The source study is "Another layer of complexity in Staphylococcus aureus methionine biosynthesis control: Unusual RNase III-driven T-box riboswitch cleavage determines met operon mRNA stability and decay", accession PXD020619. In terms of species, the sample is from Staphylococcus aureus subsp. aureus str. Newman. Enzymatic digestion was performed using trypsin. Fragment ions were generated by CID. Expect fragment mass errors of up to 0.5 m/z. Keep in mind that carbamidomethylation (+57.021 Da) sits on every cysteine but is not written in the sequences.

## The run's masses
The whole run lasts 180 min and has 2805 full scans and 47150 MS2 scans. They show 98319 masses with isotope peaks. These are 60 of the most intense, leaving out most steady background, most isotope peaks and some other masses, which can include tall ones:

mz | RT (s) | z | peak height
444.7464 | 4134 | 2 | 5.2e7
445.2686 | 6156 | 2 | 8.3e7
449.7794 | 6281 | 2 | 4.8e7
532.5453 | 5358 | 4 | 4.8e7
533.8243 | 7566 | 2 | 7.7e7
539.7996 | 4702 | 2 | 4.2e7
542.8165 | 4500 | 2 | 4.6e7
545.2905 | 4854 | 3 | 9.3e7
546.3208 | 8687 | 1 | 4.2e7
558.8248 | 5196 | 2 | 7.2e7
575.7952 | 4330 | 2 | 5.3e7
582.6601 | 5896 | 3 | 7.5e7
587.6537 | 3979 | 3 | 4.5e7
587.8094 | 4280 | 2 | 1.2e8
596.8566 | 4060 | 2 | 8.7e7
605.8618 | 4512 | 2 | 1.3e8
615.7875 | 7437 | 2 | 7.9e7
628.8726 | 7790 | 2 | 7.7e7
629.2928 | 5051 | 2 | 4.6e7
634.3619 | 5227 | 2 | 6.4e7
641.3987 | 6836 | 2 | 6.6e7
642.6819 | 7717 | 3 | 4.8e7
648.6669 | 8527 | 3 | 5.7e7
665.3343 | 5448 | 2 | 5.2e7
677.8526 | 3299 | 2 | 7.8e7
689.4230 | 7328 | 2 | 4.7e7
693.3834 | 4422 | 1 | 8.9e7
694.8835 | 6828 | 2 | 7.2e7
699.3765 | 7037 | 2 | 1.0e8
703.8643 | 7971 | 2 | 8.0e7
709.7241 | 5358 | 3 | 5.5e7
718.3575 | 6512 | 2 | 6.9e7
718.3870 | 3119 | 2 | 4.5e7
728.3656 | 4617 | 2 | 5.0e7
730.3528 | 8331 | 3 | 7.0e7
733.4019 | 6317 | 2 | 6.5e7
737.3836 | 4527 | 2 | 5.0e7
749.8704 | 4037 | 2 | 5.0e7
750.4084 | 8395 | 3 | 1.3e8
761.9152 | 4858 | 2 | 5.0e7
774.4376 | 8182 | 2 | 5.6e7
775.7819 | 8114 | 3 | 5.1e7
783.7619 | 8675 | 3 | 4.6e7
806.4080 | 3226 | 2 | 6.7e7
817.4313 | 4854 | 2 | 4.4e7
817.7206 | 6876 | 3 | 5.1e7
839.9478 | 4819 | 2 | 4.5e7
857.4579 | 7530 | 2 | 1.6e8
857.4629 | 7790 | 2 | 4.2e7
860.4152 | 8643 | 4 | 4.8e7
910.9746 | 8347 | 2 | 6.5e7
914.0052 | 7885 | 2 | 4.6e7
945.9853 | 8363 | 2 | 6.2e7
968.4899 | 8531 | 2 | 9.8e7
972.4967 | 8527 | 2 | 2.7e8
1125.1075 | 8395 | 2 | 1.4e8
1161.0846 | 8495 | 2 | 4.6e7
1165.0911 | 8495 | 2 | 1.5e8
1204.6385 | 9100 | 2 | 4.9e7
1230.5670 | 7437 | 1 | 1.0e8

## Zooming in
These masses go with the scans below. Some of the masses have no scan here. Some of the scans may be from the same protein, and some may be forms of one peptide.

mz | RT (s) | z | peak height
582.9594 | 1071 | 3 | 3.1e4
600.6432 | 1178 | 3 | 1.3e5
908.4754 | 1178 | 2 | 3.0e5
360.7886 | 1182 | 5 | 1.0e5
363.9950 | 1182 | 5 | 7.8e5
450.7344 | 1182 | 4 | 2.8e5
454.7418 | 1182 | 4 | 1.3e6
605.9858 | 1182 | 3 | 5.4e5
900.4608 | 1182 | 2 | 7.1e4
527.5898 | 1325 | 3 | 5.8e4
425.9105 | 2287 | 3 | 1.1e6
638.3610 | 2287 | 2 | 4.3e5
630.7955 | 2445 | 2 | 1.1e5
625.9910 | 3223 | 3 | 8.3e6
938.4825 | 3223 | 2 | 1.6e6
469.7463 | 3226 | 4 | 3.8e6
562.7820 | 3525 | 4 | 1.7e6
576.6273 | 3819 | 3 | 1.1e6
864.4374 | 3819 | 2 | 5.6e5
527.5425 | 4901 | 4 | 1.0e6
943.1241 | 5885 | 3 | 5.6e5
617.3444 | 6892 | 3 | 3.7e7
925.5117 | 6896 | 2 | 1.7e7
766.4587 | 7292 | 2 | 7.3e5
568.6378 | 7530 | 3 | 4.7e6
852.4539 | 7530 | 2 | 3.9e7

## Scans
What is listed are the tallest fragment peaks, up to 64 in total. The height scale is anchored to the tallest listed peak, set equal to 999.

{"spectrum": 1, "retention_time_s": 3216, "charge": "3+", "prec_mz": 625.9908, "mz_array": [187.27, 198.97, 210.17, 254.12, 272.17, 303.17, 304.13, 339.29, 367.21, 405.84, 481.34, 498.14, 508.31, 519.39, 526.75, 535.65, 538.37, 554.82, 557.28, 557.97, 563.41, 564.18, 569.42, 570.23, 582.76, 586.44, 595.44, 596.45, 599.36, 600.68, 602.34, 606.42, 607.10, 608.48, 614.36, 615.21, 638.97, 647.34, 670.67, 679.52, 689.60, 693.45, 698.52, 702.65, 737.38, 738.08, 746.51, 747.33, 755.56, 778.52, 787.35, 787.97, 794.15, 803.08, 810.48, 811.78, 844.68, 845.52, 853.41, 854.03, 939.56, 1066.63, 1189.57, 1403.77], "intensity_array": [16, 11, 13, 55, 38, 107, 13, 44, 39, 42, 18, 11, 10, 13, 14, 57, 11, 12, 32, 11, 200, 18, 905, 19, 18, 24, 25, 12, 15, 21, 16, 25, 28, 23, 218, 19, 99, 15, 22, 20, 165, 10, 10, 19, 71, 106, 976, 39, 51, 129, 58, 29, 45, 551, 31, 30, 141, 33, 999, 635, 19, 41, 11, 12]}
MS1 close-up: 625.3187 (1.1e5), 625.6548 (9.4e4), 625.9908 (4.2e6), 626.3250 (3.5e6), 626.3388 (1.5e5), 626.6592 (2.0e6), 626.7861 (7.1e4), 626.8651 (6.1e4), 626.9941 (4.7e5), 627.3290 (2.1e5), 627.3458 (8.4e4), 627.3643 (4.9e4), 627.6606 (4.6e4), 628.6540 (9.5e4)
Best candidate: GITINTSHIEYQTDKR (firm)
From: Elongation factor Tu (tuf, A6QEK0)
Annotated peaks: 254.12 -> b3-H2O; 272.17 -> b3; 303.17 -> y2; 367.21 -> b4-H2O; 405.84 -> y6++; 535.65 -> y13+++; 563.41 -> y14-H2O+++; 569.42 -> y14+++; 586.44 -> y9-H2O++; 595.44 -> y9++; 606.42 -> b11-H2O++; 638.97 -> y10++; 679.52 -> b12++; 689.60 -> y11++; 737.38 -> y12-H2O++; 746.51 -> y12++; 778.52 -> b14-H2O++; 787.35 -> b14++; 794.15 -> y13-H2O++; 803.08 -> y13++; 810.48 -> y6; 844.68 -> y14-H2O++; 853.41 -> y14++; 1066.63 -> b10; 1189.57 -> y9

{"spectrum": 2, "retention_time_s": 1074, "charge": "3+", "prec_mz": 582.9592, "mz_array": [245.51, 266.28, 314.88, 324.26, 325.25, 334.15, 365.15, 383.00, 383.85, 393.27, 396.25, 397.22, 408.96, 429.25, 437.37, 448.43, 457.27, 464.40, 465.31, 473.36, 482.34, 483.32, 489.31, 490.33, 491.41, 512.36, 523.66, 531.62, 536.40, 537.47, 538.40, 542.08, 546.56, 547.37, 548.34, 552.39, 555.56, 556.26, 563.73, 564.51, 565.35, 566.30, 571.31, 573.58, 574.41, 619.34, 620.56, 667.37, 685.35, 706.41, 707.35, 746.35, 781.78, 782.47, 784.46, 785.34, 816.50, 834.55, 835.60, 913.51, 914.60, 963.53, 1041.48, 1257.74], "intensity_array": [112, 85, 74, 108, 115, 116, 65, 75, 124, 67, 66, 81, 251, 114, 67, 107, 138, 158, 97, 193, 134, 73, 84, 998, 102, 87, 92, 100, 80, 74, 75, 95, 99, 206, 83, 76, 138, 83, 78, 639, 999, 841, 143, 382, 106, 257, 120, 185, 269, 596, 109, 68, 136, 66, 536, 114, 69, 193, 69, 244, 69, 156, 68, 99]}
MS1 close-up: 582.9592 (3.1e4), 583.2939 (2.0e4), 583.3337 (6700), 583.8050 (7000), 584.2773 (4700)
Best candidate: R(+10)TQSTTVEQSEPHAR(+10) (firm)
From: Transcriptional regulatory protein SrrA (srrA, Q9L524)
Annotated peaks: 383.85 -> b7-H2O++; 393.27 -> y3; 396.25 -> b3; 448.43 -> b8-H2O++; 457.27 -> b8++; 473.36 -> y8-H2O++ or y4-NH3; 482.34 -> y8++; 483.32 -> b4; 490.33 -> y4; 491.41 -> y4 isotope; 512.36 -> b9-H2O++; 564.51 -> b10++; 619.34 -> y5; 667.37 -> b6-H2O or y12-H2O++; 685.35 -> b6; 706.41 -> y6; 707.35 -> y6 isotope; 746.35 -> b13++; 781.78 -> b14++ or y14-H2O++; 784.46 -> b7; 785.34 -> b7 isotope; 816.50 -> y7-H2O; 834.55 -> y7; 835.60 -> y7 isotope; 913.51 -> b8; 914.60 -> b8 isotope; 963.53 -> y8; 1041.48 -> b9; 1257.74 -> b11

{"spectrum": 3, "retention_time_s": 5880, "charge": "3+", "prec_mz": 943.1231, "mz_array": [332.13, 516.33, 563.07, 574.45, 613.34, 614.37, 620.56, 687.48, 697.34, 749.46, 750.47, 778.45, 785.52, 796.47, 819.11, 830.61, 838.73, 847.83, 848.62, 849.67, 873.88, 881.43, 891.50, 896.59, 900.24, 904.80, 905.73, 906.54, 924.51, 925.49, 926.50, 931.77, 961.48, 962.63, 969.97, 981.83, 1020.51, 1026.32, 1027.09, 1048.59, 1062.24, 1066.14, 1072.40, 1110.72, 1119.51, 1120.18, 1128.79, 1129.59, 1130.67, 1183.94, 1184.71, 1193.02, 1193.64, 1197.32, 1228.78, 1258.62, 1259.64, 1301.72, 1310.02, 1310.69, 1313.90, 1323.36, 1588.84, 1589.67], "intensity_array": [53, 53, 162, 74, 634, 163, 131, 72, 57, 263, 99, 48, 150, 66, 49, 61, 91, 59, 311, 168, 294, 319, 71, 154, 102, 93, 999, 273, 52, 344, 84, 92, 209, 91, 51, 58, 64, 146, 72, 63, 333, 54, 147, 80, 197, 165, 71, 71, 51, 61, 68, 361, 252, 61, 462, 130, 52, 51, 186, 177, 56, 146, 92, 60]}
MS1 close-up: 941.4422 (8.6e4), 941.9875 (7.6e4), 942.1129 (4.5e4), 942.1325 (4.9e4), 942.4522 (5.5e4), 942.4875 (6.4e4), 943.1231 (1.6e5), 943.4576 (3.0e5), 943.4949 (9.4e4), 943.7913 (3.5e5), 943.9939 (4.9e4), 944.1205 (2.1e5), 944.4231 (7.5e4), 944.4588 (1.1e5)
Best candidate: GEETNR(+10)VEGFESGADDYIVK(+8)PFSPR(+10) (firm)
From: Transcriptional regulatory protein SrrA (srrA, Q9L524)
Annotated peaks: 516.33 -> y4; 563.07 -> y9++; 613.34 -> y5; 614.37 -> y5 isotope; 620.56 -> y10++; 697.34 -> b6; 749.46 -> y6; 750.47 -> y6 isotope; 778.45 -> b7-H2O; 785.52 -> y14++; 796.47 -> b7; 830.61 -> y7-H2O; 848.62 -> y7; 849.67 -> y7 isotope; 881.43 -> y23+++; 925.49 -> b8; 926.50 -> b8 isotope; 961.48 -> y8; 962.63 -> y8 isotope; 1066.14 -> y19++; 1129.59 -> b10; 1130.67 -> b10 isotope; 1197.32 -> y21-H2O++; 1258.62 -> b11; 1259.64 -> b11 isotope; 1588.84 -> b15; 1589.67 -> b15 isotope

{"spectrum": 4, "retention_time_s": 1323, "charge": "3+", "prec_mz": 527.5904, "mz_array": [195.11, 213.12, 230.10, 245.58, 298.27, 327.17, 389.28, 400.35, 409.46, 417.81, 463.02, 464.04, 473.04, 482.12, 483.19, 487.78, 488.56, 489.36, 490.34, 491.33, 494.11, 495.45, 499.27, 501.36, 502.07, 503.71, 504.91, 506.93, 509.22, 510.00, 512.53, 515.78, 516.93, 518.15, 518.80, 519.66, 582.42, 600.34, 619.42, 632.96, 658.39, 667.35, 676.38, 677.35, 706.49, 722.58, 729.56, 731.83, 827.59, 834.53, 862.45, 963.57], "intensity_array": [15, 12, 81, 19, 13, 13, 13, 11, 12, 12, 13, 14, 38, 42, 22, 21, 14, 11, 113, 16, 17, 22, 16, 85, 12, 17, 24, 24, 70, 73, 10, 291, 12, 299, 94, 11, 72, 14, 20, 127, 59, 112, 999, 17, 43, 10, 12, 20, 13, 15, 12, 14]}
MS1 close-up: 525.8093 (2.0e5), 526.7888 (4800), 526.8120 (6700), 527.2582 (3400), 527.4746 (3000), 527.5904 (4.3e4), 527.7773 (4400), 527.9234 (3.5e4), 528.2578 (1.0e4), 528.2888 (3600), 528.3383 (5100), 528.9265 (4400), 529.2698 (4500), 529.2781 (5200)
Relative to scan 2, this peptide measures about 166.11 Da lighter. Shared peaks include scan 2's y4, y5 and y6. Shifted by that mass: that scan's b3 to 230.10 (b2 here).
Best candidate: TQSTTVEQSEPHAR(+10) (firm)
From: Transcriptional regulatory protein SrrA (srrA, Q9L524)
Annotated peaks: 230.10 -> b2; 490.34 -> y4; 491.33 -> y4 isotope; 501.36 -> b5-H2O; 582.42 -> y10++; 619.42 -> y5; 632.96 -> y11++; 667.35 -> y12-H2O++; 676.38 -> y12++; 706.49 -> y6

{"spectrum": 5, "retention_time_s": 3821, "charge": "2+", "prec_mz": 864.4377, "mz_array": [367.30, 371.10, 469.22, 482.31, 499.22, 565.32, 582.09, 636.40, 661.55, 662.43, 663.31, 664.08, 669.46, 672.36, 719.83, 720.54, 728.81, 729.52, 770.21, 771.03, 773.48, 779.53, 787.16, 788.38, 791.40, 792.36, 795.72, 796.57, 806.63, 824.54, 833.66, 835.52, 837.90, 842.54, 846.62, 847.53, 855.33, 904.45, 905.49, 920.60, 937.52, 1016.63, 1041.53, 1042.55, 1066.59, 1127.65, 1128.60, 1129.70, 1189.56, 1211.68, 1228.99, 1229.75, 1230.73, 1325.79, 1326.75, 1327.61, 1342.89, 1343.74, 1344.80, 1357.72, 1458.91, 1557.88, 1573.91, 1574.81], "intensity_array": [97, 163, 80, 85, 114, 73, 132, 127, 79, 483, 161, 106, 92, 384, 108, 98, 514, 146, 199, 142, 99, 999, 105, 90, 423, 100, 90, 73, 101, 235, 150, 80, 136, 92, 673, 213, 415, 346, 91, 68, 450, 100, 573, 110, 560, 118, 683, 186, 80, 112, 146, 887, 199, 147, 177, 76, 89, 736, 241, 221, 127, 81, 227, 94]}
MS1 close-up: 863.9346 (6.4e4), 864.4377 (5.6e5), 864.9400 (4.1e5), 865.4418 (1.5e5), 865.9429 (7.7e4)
Compared with scan 1, this peptide measures about 148.09 Da lighter. Recurring here: scan 1's b10. Shifted by that mass, divided by the ion's charge: scan 1's y6 to 662.43 (y5 here), y9 to 1041.53 (y8 here), y12++ to 672.36 (y11++ here), y13++ to 728.81 (y12++ here), y14++ to 779.53 (y13++ here).
Best candidate: GITINTSHIEYQTDK(+8) (firm)
From: Elongation factor Tu (tuf, A6QEK0)
Annotated peaks: 367.30 -> b4-H2O; 371.10 -> y3; 482.31 -> b5-NH3 or y4-NH3; 499.22 -> y4 or b5; 662.43 -> y5; 663.31 -> y5 isotope; 669.46 -> b7-H2O; 672.36 -> y11++; 728.81 -> y12++; 773.48 -> y6-H2O; 779.53 -> y13++; 791.40 -> y6; 792.36 -> y6 isotope; 824.54 -> b8; 855.33 -> precursor-H2O++; 904.45 -> y7; 905.49 -> y7 isotope; 920.60 -> b9-NH3; 937.52 -> b9; 1041.53 -> y8; 1042.55 -> y8 isotope; 1066.59 -> b10; 1128.60 -> y9; 1129.70 -> y9 isotope; 1211.68 -> b11-H2O or y10-H2O; 1229.75 -> y10 or b11; 1326.75 -> y11-NH3; 1327.61 -> y11-NH3 isotope; 1343.74 -> y11; 1344.80 -> y11 isotope; 1357.72 -> b12; 1458.91 -> b13; 1557.88 -> y13; 1573.91 -> b14; 1574.81 -> b14 isotope

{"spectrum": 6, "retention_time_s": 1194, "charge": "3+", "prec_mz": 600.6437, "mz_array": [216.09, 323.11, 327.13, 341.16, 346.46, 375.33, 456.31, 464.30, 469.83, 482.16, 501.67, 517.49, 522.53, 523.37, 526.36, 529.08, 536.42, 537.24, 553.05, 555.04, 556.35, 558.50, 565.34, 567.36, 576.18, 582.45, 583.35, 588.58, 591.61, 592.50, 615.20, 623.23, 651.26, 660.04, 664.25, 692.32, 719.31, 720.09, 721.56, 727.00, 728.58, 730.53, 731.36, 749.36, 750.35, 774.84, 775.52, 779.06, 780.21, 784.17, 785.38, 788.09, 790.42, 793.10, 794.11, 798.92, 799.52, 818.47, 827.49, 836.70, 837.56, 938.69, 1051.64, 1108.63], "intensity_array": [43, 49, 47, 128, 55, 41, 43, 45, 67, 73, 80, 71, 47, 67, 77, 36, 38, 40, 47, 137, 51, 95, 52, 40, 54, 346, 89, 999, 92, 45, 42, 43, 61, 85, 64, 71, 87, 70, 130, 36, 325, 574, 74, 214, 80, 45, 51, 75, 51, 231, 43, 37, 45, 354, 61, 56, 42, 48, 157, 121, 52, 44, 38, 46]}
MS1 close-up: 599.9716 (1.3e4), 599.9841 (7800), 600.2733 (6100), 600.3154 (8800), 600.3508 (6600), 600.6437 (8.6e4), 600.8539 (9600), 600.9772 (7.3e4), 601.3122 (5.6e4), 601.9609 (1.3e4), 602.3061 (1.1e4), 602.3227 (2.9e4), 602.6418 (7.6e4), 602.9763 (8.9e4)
Best candidate: SKEHANIGTIGHVDHGK (firm)
From: Elongation factor Tu (tuf, A6QEK0)
Annotated peaks: 216.09 -> b2; 323.11 -> y3-H2O; 327.13 -> b3-H2O; 341.16 -> y3; 456.31 -> y4; 464.30 -> b4-H2O; 469.83 -> b9++; 482.16 -> b4; 526.36 -> b10++; 537.24 -> y5-H2O; 555.04 -> b11++; 558.50 -> y11-H2O++; 567.36 -> y11++; 660.04 -> y13++; 692.32 -> y6; 719.31 -> y14-H2O++; 721.56 -> b14-H2O++; 728.58 -> y14++; 730.53 -> b14++; 749.36 -> y7; 750.35 -> y7 isotope; 784.17 -> y15-H2O++ or y15-NH3++; 793.10 -> y15++; 798.92 -> b15++; 827.49 -> b16++; 1051.64 -> b10; 1108.63 -> b11

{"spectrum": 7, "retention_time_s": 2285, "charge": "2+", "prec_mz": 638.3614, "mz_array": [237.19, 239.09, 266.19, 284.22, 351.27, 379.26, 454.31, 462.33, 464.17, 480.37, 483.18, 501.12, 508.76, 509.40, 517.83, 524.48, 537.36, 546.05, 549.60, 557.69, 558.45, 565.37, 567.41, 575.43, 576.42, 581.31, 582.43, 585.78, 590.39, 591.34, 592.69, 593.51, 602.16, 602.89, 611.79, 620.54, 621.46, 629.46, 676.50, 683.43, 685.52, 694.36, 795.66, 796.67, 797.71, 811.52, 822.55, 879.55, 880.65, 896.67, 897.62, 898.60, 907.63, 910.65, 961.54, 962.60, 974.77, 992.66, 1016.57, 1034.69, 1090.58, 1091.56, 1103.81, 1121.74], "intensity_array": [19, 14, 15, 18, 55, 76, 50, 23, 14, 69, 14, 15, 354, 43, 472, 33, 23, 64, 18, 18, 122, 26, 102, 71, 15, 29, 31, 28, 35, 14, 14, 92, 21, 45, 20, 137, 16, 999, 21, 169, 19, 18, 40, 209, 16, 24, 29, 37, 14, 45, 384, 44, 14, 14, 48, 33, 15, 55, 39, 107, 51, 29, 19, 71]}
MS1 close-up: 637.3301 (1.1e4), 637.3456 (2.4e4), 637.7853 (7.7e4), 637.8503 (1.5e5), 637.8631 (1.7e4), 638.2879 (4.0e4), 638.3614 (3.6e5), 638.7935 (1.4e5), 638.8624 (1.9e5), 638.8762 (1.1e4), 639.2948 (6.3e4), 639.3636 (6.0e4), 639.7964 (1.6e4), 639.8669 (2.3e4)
Best candidate: AAVHTITQGLEK(+8) (firm)
From: NAD-dependent epimerase/dehydratase (NWMN_2375, A0A0H3KAF8)
Annotated peaks: 284.22 -> y2; 351.27 -> a4; 379.26 -> b4; 454.31 -> y4; 462.33 -> b5-H2O; 480.37 -> b5; 517.83 -> y9++; 558.45 -> y10-H2O++; 567.41 -> y10++; 575.43 -> b6-H2O; 576.42 -> b6-H2O isotope; 582.43 -> y5; 593.51 -> b6; 629.46 -> precursor-H2O++; 676.50 -> b7-H2O; 683.43 -> y6; 796.67 -> y7; 797.71 -> y7 isotope; 822.55 -> b8; 897.62 -> y8; 898.60 -> y8 isotope; 992.66 -> b10; 1016.57 -> y9-H2O; 1034.69 -> y9; 1121.74 -> b11

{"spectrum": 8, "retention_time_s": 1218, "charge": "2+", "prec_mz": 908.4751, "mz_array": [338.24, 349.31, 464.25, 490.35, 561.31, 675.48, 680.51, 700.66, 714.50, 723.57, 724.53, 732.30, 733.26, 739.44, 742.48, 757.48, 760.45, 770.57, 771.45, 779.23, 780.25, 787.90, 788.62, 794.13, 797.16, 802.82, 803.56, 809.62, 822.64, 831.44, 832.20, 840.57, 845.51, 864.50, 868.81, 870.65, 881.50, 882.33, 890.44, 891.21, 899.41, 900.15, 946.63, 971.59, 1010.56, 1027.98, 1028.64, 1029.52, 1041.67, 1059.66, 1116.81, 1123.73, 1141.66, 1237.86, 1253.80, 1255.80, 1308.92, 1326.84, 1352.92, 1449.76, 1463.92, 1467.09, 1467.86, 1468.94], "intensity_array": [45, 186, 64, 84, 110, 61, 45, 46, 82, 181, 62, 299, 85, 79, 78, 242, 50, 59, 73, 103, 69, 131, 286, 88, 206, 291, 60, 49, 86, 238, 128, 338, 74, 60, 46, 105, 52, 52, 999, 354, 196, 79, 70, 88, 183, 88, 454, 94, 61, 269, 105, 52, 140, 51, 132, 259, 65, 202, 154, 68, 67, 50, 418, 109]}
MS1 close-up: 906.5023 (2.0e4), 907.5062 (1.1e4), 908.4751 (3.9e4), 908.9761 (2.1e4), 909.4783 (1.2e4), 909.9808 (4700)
Best candidate: SK(+8)EHANIGTIGHVDHGK(+8) (firm)
From: Elongation factor Tu (tuf, A6QEK0)
Annotated peaks: 349.31 -> y3; 464.25 -> y4; 490.35 -> b4; 561.31 -> b5; 675.48 -> b6; 700.66 -> y6; 723.57 -> y14-H2O++; 739.44 -> y7-H2O; 757.48 -> y7; 760.45 -> a7; 770.57 -> b7-H2O; 771.45 -> b7-NH3; 788.62 -> b7; 797.16 -> y15++; 845.51 -> b8; 870.65 -> y8; 899.41 -> precursor-H2O++; 946.63 -> b9; 971.59 -> y9; 1010.56 -> y10-H2O; 1028.64 -> y10; 1029.52 -> y10 isotope; 1041.67 -> b10-H2O; 1059.66 -> b10; 1116.81 -> b11; 1123.73 -> y11-H2O; 1141.66 -> y11; 1237.86 -> y12-H2O; 1253.80 -> b12; 1255.80 -> y12; 1308.92 -> y13-H2O; 1326.84 -> y13; 1352.92 -> b13; 1449.76 -> b14-H2O; 1463.92 -> y14; 1467.86 -> b14; 1468.94 -> b14 isotope

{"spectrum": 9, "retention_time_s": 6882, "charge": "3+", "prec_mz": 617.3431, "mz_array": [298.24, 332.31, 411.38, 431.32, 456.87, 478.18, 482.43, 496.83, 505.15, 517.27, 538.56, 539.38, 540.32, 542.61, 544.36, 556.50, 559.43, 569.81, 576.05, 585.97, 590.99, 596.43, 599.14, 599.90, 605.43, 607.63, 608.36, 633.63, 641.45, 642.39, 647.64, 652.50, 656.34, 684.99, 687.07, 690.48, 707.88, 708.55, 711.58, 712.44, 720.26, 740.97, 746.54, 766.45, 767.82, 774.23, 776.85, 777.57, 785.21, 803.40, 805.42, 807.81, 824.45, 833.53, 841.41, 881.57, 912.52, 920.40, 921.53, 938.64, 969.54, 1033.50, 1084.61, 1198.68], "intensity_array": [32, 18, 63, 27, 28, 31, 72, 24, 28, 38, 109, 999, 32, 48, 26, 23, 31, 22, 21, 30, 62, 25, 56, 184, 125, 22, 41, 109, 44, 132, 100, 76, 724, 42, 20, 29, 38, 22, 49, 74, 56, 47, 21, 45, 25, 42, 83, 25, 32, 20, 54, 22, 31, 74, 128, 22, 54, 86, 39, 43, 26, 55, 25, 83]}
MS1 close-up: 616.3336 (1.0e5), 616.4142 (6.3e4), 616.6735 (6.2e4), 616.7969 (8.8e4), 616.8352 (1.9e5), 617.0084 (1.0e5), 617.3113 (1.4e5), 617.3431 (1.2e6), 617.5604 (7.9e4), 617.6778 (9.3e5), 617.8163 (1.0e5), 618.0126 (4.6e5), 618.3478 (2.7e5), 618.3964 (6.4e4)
Best candidate: K(+8)LLDYAEAGDNIGALLR(+10) (firm)
From: Elongation factor Tu (tuf, A6QEK0)
Annotated peaks: 298.24 -> y2; 411.38 -> y3; 456.87 -> b8++; 482.43 -> y4; 539.38 -> y5; 540.32 -> y5 isotope; 569.81 -> y11++; 599.90 -> b11++; 605.43 -> y12++; 641.45 -> b5; 647.64 -> b12-H2O++; 652.50 -> y6; 656.34 -> b12++; 684.99 -> b13++; 687.07 -> y13++; 712.44 -> b6; 766.45 -> y7; 776.85 -> b15++; 833.53 -> b16++; 841.41 -> b7; 881.57 -> y8; 912.52 -> b8; 938.64 -> y9; 969.54 -> b9; 1084.61 -> b10; 1198.68 -> b11

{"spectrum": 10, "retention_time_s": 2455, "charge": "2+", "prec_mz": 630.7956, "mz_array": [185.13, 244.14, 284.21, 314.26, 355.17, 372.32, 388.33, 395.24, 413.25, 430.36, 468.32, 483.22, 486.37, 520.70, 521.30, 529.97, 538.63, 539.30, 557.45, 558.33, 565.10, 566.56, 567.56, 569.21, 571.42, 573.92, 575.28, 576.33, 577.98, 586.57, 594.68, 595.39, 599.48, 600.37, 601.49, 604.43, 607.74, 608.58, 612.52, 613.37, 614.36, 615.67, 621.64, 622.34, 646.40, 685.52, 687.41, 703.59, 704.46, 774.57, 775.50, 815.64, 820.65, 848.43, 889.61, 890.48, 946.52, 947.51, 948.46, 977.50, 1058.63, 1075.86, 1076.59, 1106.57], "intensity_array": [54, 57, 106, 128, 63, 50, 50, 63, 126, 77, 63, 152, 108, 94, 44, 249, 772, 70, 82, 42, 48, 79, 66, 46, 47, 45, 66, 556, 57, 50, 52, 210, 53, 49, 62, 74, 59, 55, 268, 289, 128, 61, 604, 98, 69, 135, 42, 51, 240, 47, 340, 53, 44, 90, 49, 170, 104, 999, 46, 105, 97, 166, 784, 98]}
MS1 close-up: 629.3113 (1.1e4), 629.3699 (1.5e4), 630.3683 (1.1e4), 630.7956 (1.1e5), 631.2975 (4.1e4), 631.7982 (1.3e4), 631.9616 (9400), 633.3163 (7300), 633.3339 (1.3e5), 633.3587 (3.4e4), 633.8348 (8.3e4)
Best candidate: ALEGDAQYEEK(+8) (firm)
From: Elongation factor Tu (tuf, A6QEK0)
Annotated peaks: 185.13 -> b2; 284.21 -> y2; 314.26 -> b3; 388.33 -> y6++; 395.24 -> y3-H2O; 413.25 -> y3; 468.32 -> b5-H2O; 486.37 -> b5; 529.97 -> y9-H2O++; 538.63 -> y9++; 539.30 -> b6-H2O; 557.45 -> b6; 576.33 -> y4; 595.39 -> y10++; 621.64 -> precursor-H2O++; 685.52 -> b7; 687.41 -> y5-NH3; 704.46 -> y5; 775.50 -> y6; 848.43 -> b8; 890.48 -> y7; 947.51 -> y8; 948.46 -> y8 isotope; 977.50 -> b9; 1058.63 -> y9-H2O; 1076.59 -> y9; 1106.57 -> b10

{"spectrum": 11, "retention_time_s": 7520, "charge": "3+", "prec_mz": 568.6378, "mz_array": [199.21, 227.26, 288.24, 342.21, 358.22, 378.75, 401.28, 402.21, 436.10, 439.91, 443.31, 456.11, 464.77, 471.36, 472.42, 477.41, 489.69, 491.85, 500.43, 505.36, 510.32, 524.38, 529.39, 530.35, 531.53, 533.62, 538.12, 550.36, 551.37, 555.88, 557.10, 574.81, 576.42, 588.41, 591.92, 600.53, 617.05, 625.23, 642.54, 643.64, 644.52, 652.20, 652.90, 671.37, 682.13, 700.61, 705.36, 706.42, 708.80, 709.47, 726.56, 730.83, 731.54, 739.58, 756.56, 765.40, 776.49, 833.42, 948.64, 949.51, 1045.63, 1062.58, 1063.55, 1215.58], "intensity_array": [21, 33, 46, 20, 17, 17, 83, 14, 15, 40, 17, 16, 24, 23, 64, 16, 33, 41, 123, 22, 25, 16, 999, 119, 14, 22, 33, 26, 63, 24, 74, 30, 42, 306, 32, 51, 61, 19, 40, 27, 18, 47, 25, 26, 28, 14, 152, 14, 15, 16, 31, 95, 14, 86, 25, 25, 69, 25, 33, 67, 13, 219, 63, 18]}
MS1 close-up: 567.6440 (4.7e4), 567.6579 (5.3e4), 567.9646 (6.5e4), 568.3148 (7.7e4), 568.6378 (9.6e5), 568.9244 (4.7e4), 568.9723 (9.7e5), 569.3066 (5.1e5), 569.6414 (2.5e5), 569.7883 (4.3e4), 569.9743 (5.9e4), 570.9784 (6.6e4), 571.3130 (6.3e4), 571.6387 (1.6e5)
Best candidate: LLDYAEAGDNIGALLR (firm)
From: Elongation factor Tu (tuf, A6QEK0)
Annotated peaks: 199.21 -> a2; 227.26 -> b2; 288.24 -> y2; 342.21 -> b3; 401.28 -> y3; 402.21 -> y3 isotope; 464.77 -> y9++; 472.42 -> y4; 500.43 -> y10++; 505.36 -> b4; 529.39 -> y5; 530.35 -> y5 isotope; 555.88 -> y11-H2O++; 576.42 -> b5; 588.41 -> b11++; 600.53 -> y12++; 617.05 -> b12++; 642.54 -> y6; 682.13 -> y13++; 705.36 -> b6; 706.42 -> b6 isotope; 730.83 -> y14-H2O++ or y14-NH3++; 739.58 -> y14++; 756.56 -> y7; 765.40 -> b15++; 776.49 -> b7; 833.42 -> b8; 948.64 -> b9; 1062.58 -> b10; 1063.55 -> b10 isotope

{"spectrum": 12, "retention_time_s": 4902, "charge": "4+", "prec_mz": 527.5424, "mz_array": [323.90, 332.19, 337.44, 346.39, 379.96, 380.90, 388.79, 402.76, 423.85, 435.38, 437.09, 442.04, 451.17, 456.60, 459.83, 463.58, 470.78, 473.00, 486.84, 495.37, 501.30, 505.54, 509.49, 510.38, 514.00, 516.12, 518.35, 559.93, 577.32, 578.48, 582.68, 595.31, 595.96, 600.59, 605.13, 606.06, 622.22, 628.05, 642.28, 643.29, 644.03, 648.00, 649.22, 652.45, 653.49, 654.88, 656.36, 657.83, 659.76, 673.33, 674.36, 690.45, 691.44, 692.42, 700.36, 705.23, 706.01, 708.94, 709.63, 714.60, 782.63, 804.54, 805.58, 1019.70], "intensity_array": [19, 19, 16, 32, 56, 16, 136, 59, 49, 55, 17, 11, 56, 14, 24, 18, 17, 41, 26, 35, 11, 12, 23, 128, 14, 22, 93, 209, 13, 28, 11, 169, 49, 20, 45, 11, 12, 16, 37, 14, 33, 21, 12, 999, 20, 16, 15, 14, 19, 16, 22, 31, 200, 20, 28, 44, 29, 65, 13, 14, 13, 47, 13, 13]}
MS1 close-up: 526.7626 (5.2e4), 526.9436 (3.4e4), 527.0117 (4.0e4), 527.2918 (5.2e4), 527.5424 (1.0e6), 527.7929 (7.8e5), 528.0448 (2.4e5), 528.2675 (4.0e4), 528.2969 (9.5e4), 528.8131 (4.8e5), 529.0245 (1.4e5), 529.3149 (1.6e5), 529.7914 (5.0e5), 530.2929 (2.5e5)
Best candidate: unassigned

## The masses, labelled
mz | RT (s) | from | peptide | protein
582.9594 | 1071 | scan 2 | R(+10)TQSTTVEQSEPHAR(+10) | srrA
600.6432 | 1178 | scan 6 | SKEHANIGTIGHVDHGK | tuf
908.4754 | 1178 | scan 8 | SK(+8)EHANIGTIGHVDHGK(+8) | tuf
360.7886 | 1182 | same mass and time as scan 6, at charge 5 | SKEHANIGTIGHVDHGK | tuf
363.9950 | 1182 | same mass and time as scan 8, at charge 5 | SK(+8)EHANIGTIGHVDHGK(+8) | tuf
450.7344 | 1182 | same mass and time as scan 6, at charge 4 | SKEHANIGTIGHVDHGK | tuf
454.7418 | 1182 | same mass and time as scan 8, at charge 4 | SK(+8)EHANIGTIGHVDHGK(+8) | tuf
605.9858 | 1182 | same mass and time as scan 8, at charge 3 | SK(+8)EHANIGTIGHVDHGK(+8) | tuf
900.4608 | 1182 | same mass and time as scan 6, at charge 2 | SKEHANIGTIGHVDHGK | tuf
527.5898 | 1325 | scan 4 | TQSTTVEQSEPHAR(+10) | srrA
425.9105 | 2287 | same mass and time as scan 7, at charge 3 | AAVHTITQGLEK(+8) | NAD-dependent epimerase/dehydratase (A0A0H3KAF8)
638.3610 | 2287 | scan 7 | AAVHTITQGLEK(+8) | NAD-dependent epimerase/dehydratase (A0A0H3KAF8)
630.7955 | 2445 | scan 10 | ALEGDAQYEEK(+8) | tuf
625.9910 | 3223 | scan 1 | GITINTSHIEYQTDKR | tuf
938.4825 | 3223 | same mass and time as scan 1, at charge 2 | GITINTSHIEYQTDKR | tuf
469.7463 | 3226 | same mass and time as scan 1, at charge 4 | GITINTSHIEYQTDKR | tuf
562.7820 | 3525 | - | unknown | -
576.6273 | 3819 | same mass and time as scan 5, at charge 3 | GITINTSHIEYQTDK(+8) | tuf
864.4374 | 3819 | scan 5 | GITINTSHIEYQTDK(+8) | tuf
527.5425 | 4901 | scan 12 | unknown | -
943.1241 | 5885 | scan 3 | GEETNR(+10)VEGFESGADDYIVK(+8)PFSPR(+10) | srrA
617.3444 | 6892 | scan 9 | K(+8)LLDYAEAGDNIGALLR(+10) | tuf
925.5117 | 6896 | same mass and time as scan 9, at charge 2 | K(+8)LLDYAEAGDNIGALLR(+10) | tuf
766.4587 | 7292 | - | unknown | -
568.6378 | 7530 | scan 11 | LLDYAEAGDNIGALLR | tuf
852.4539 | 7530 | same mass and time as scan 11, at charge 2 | LLDYAEAGDNIGALLR | tuf

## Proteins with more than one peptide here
- Scans 1, 5, 6, 8, 9, 10 and 11: 6 peptides of Elongation factor Tu (tuf, A6QEK0). These scans cover residues 9-25, 60-75, 178-188 and 264-280 of its 394 residues.
- Scans 2, 3 and 4: 3 peptides of Transcriptional regulatory protein SrrA (srrA, Q9L524). These scans cover residues 83-107 and 119-133 of its 241 residues.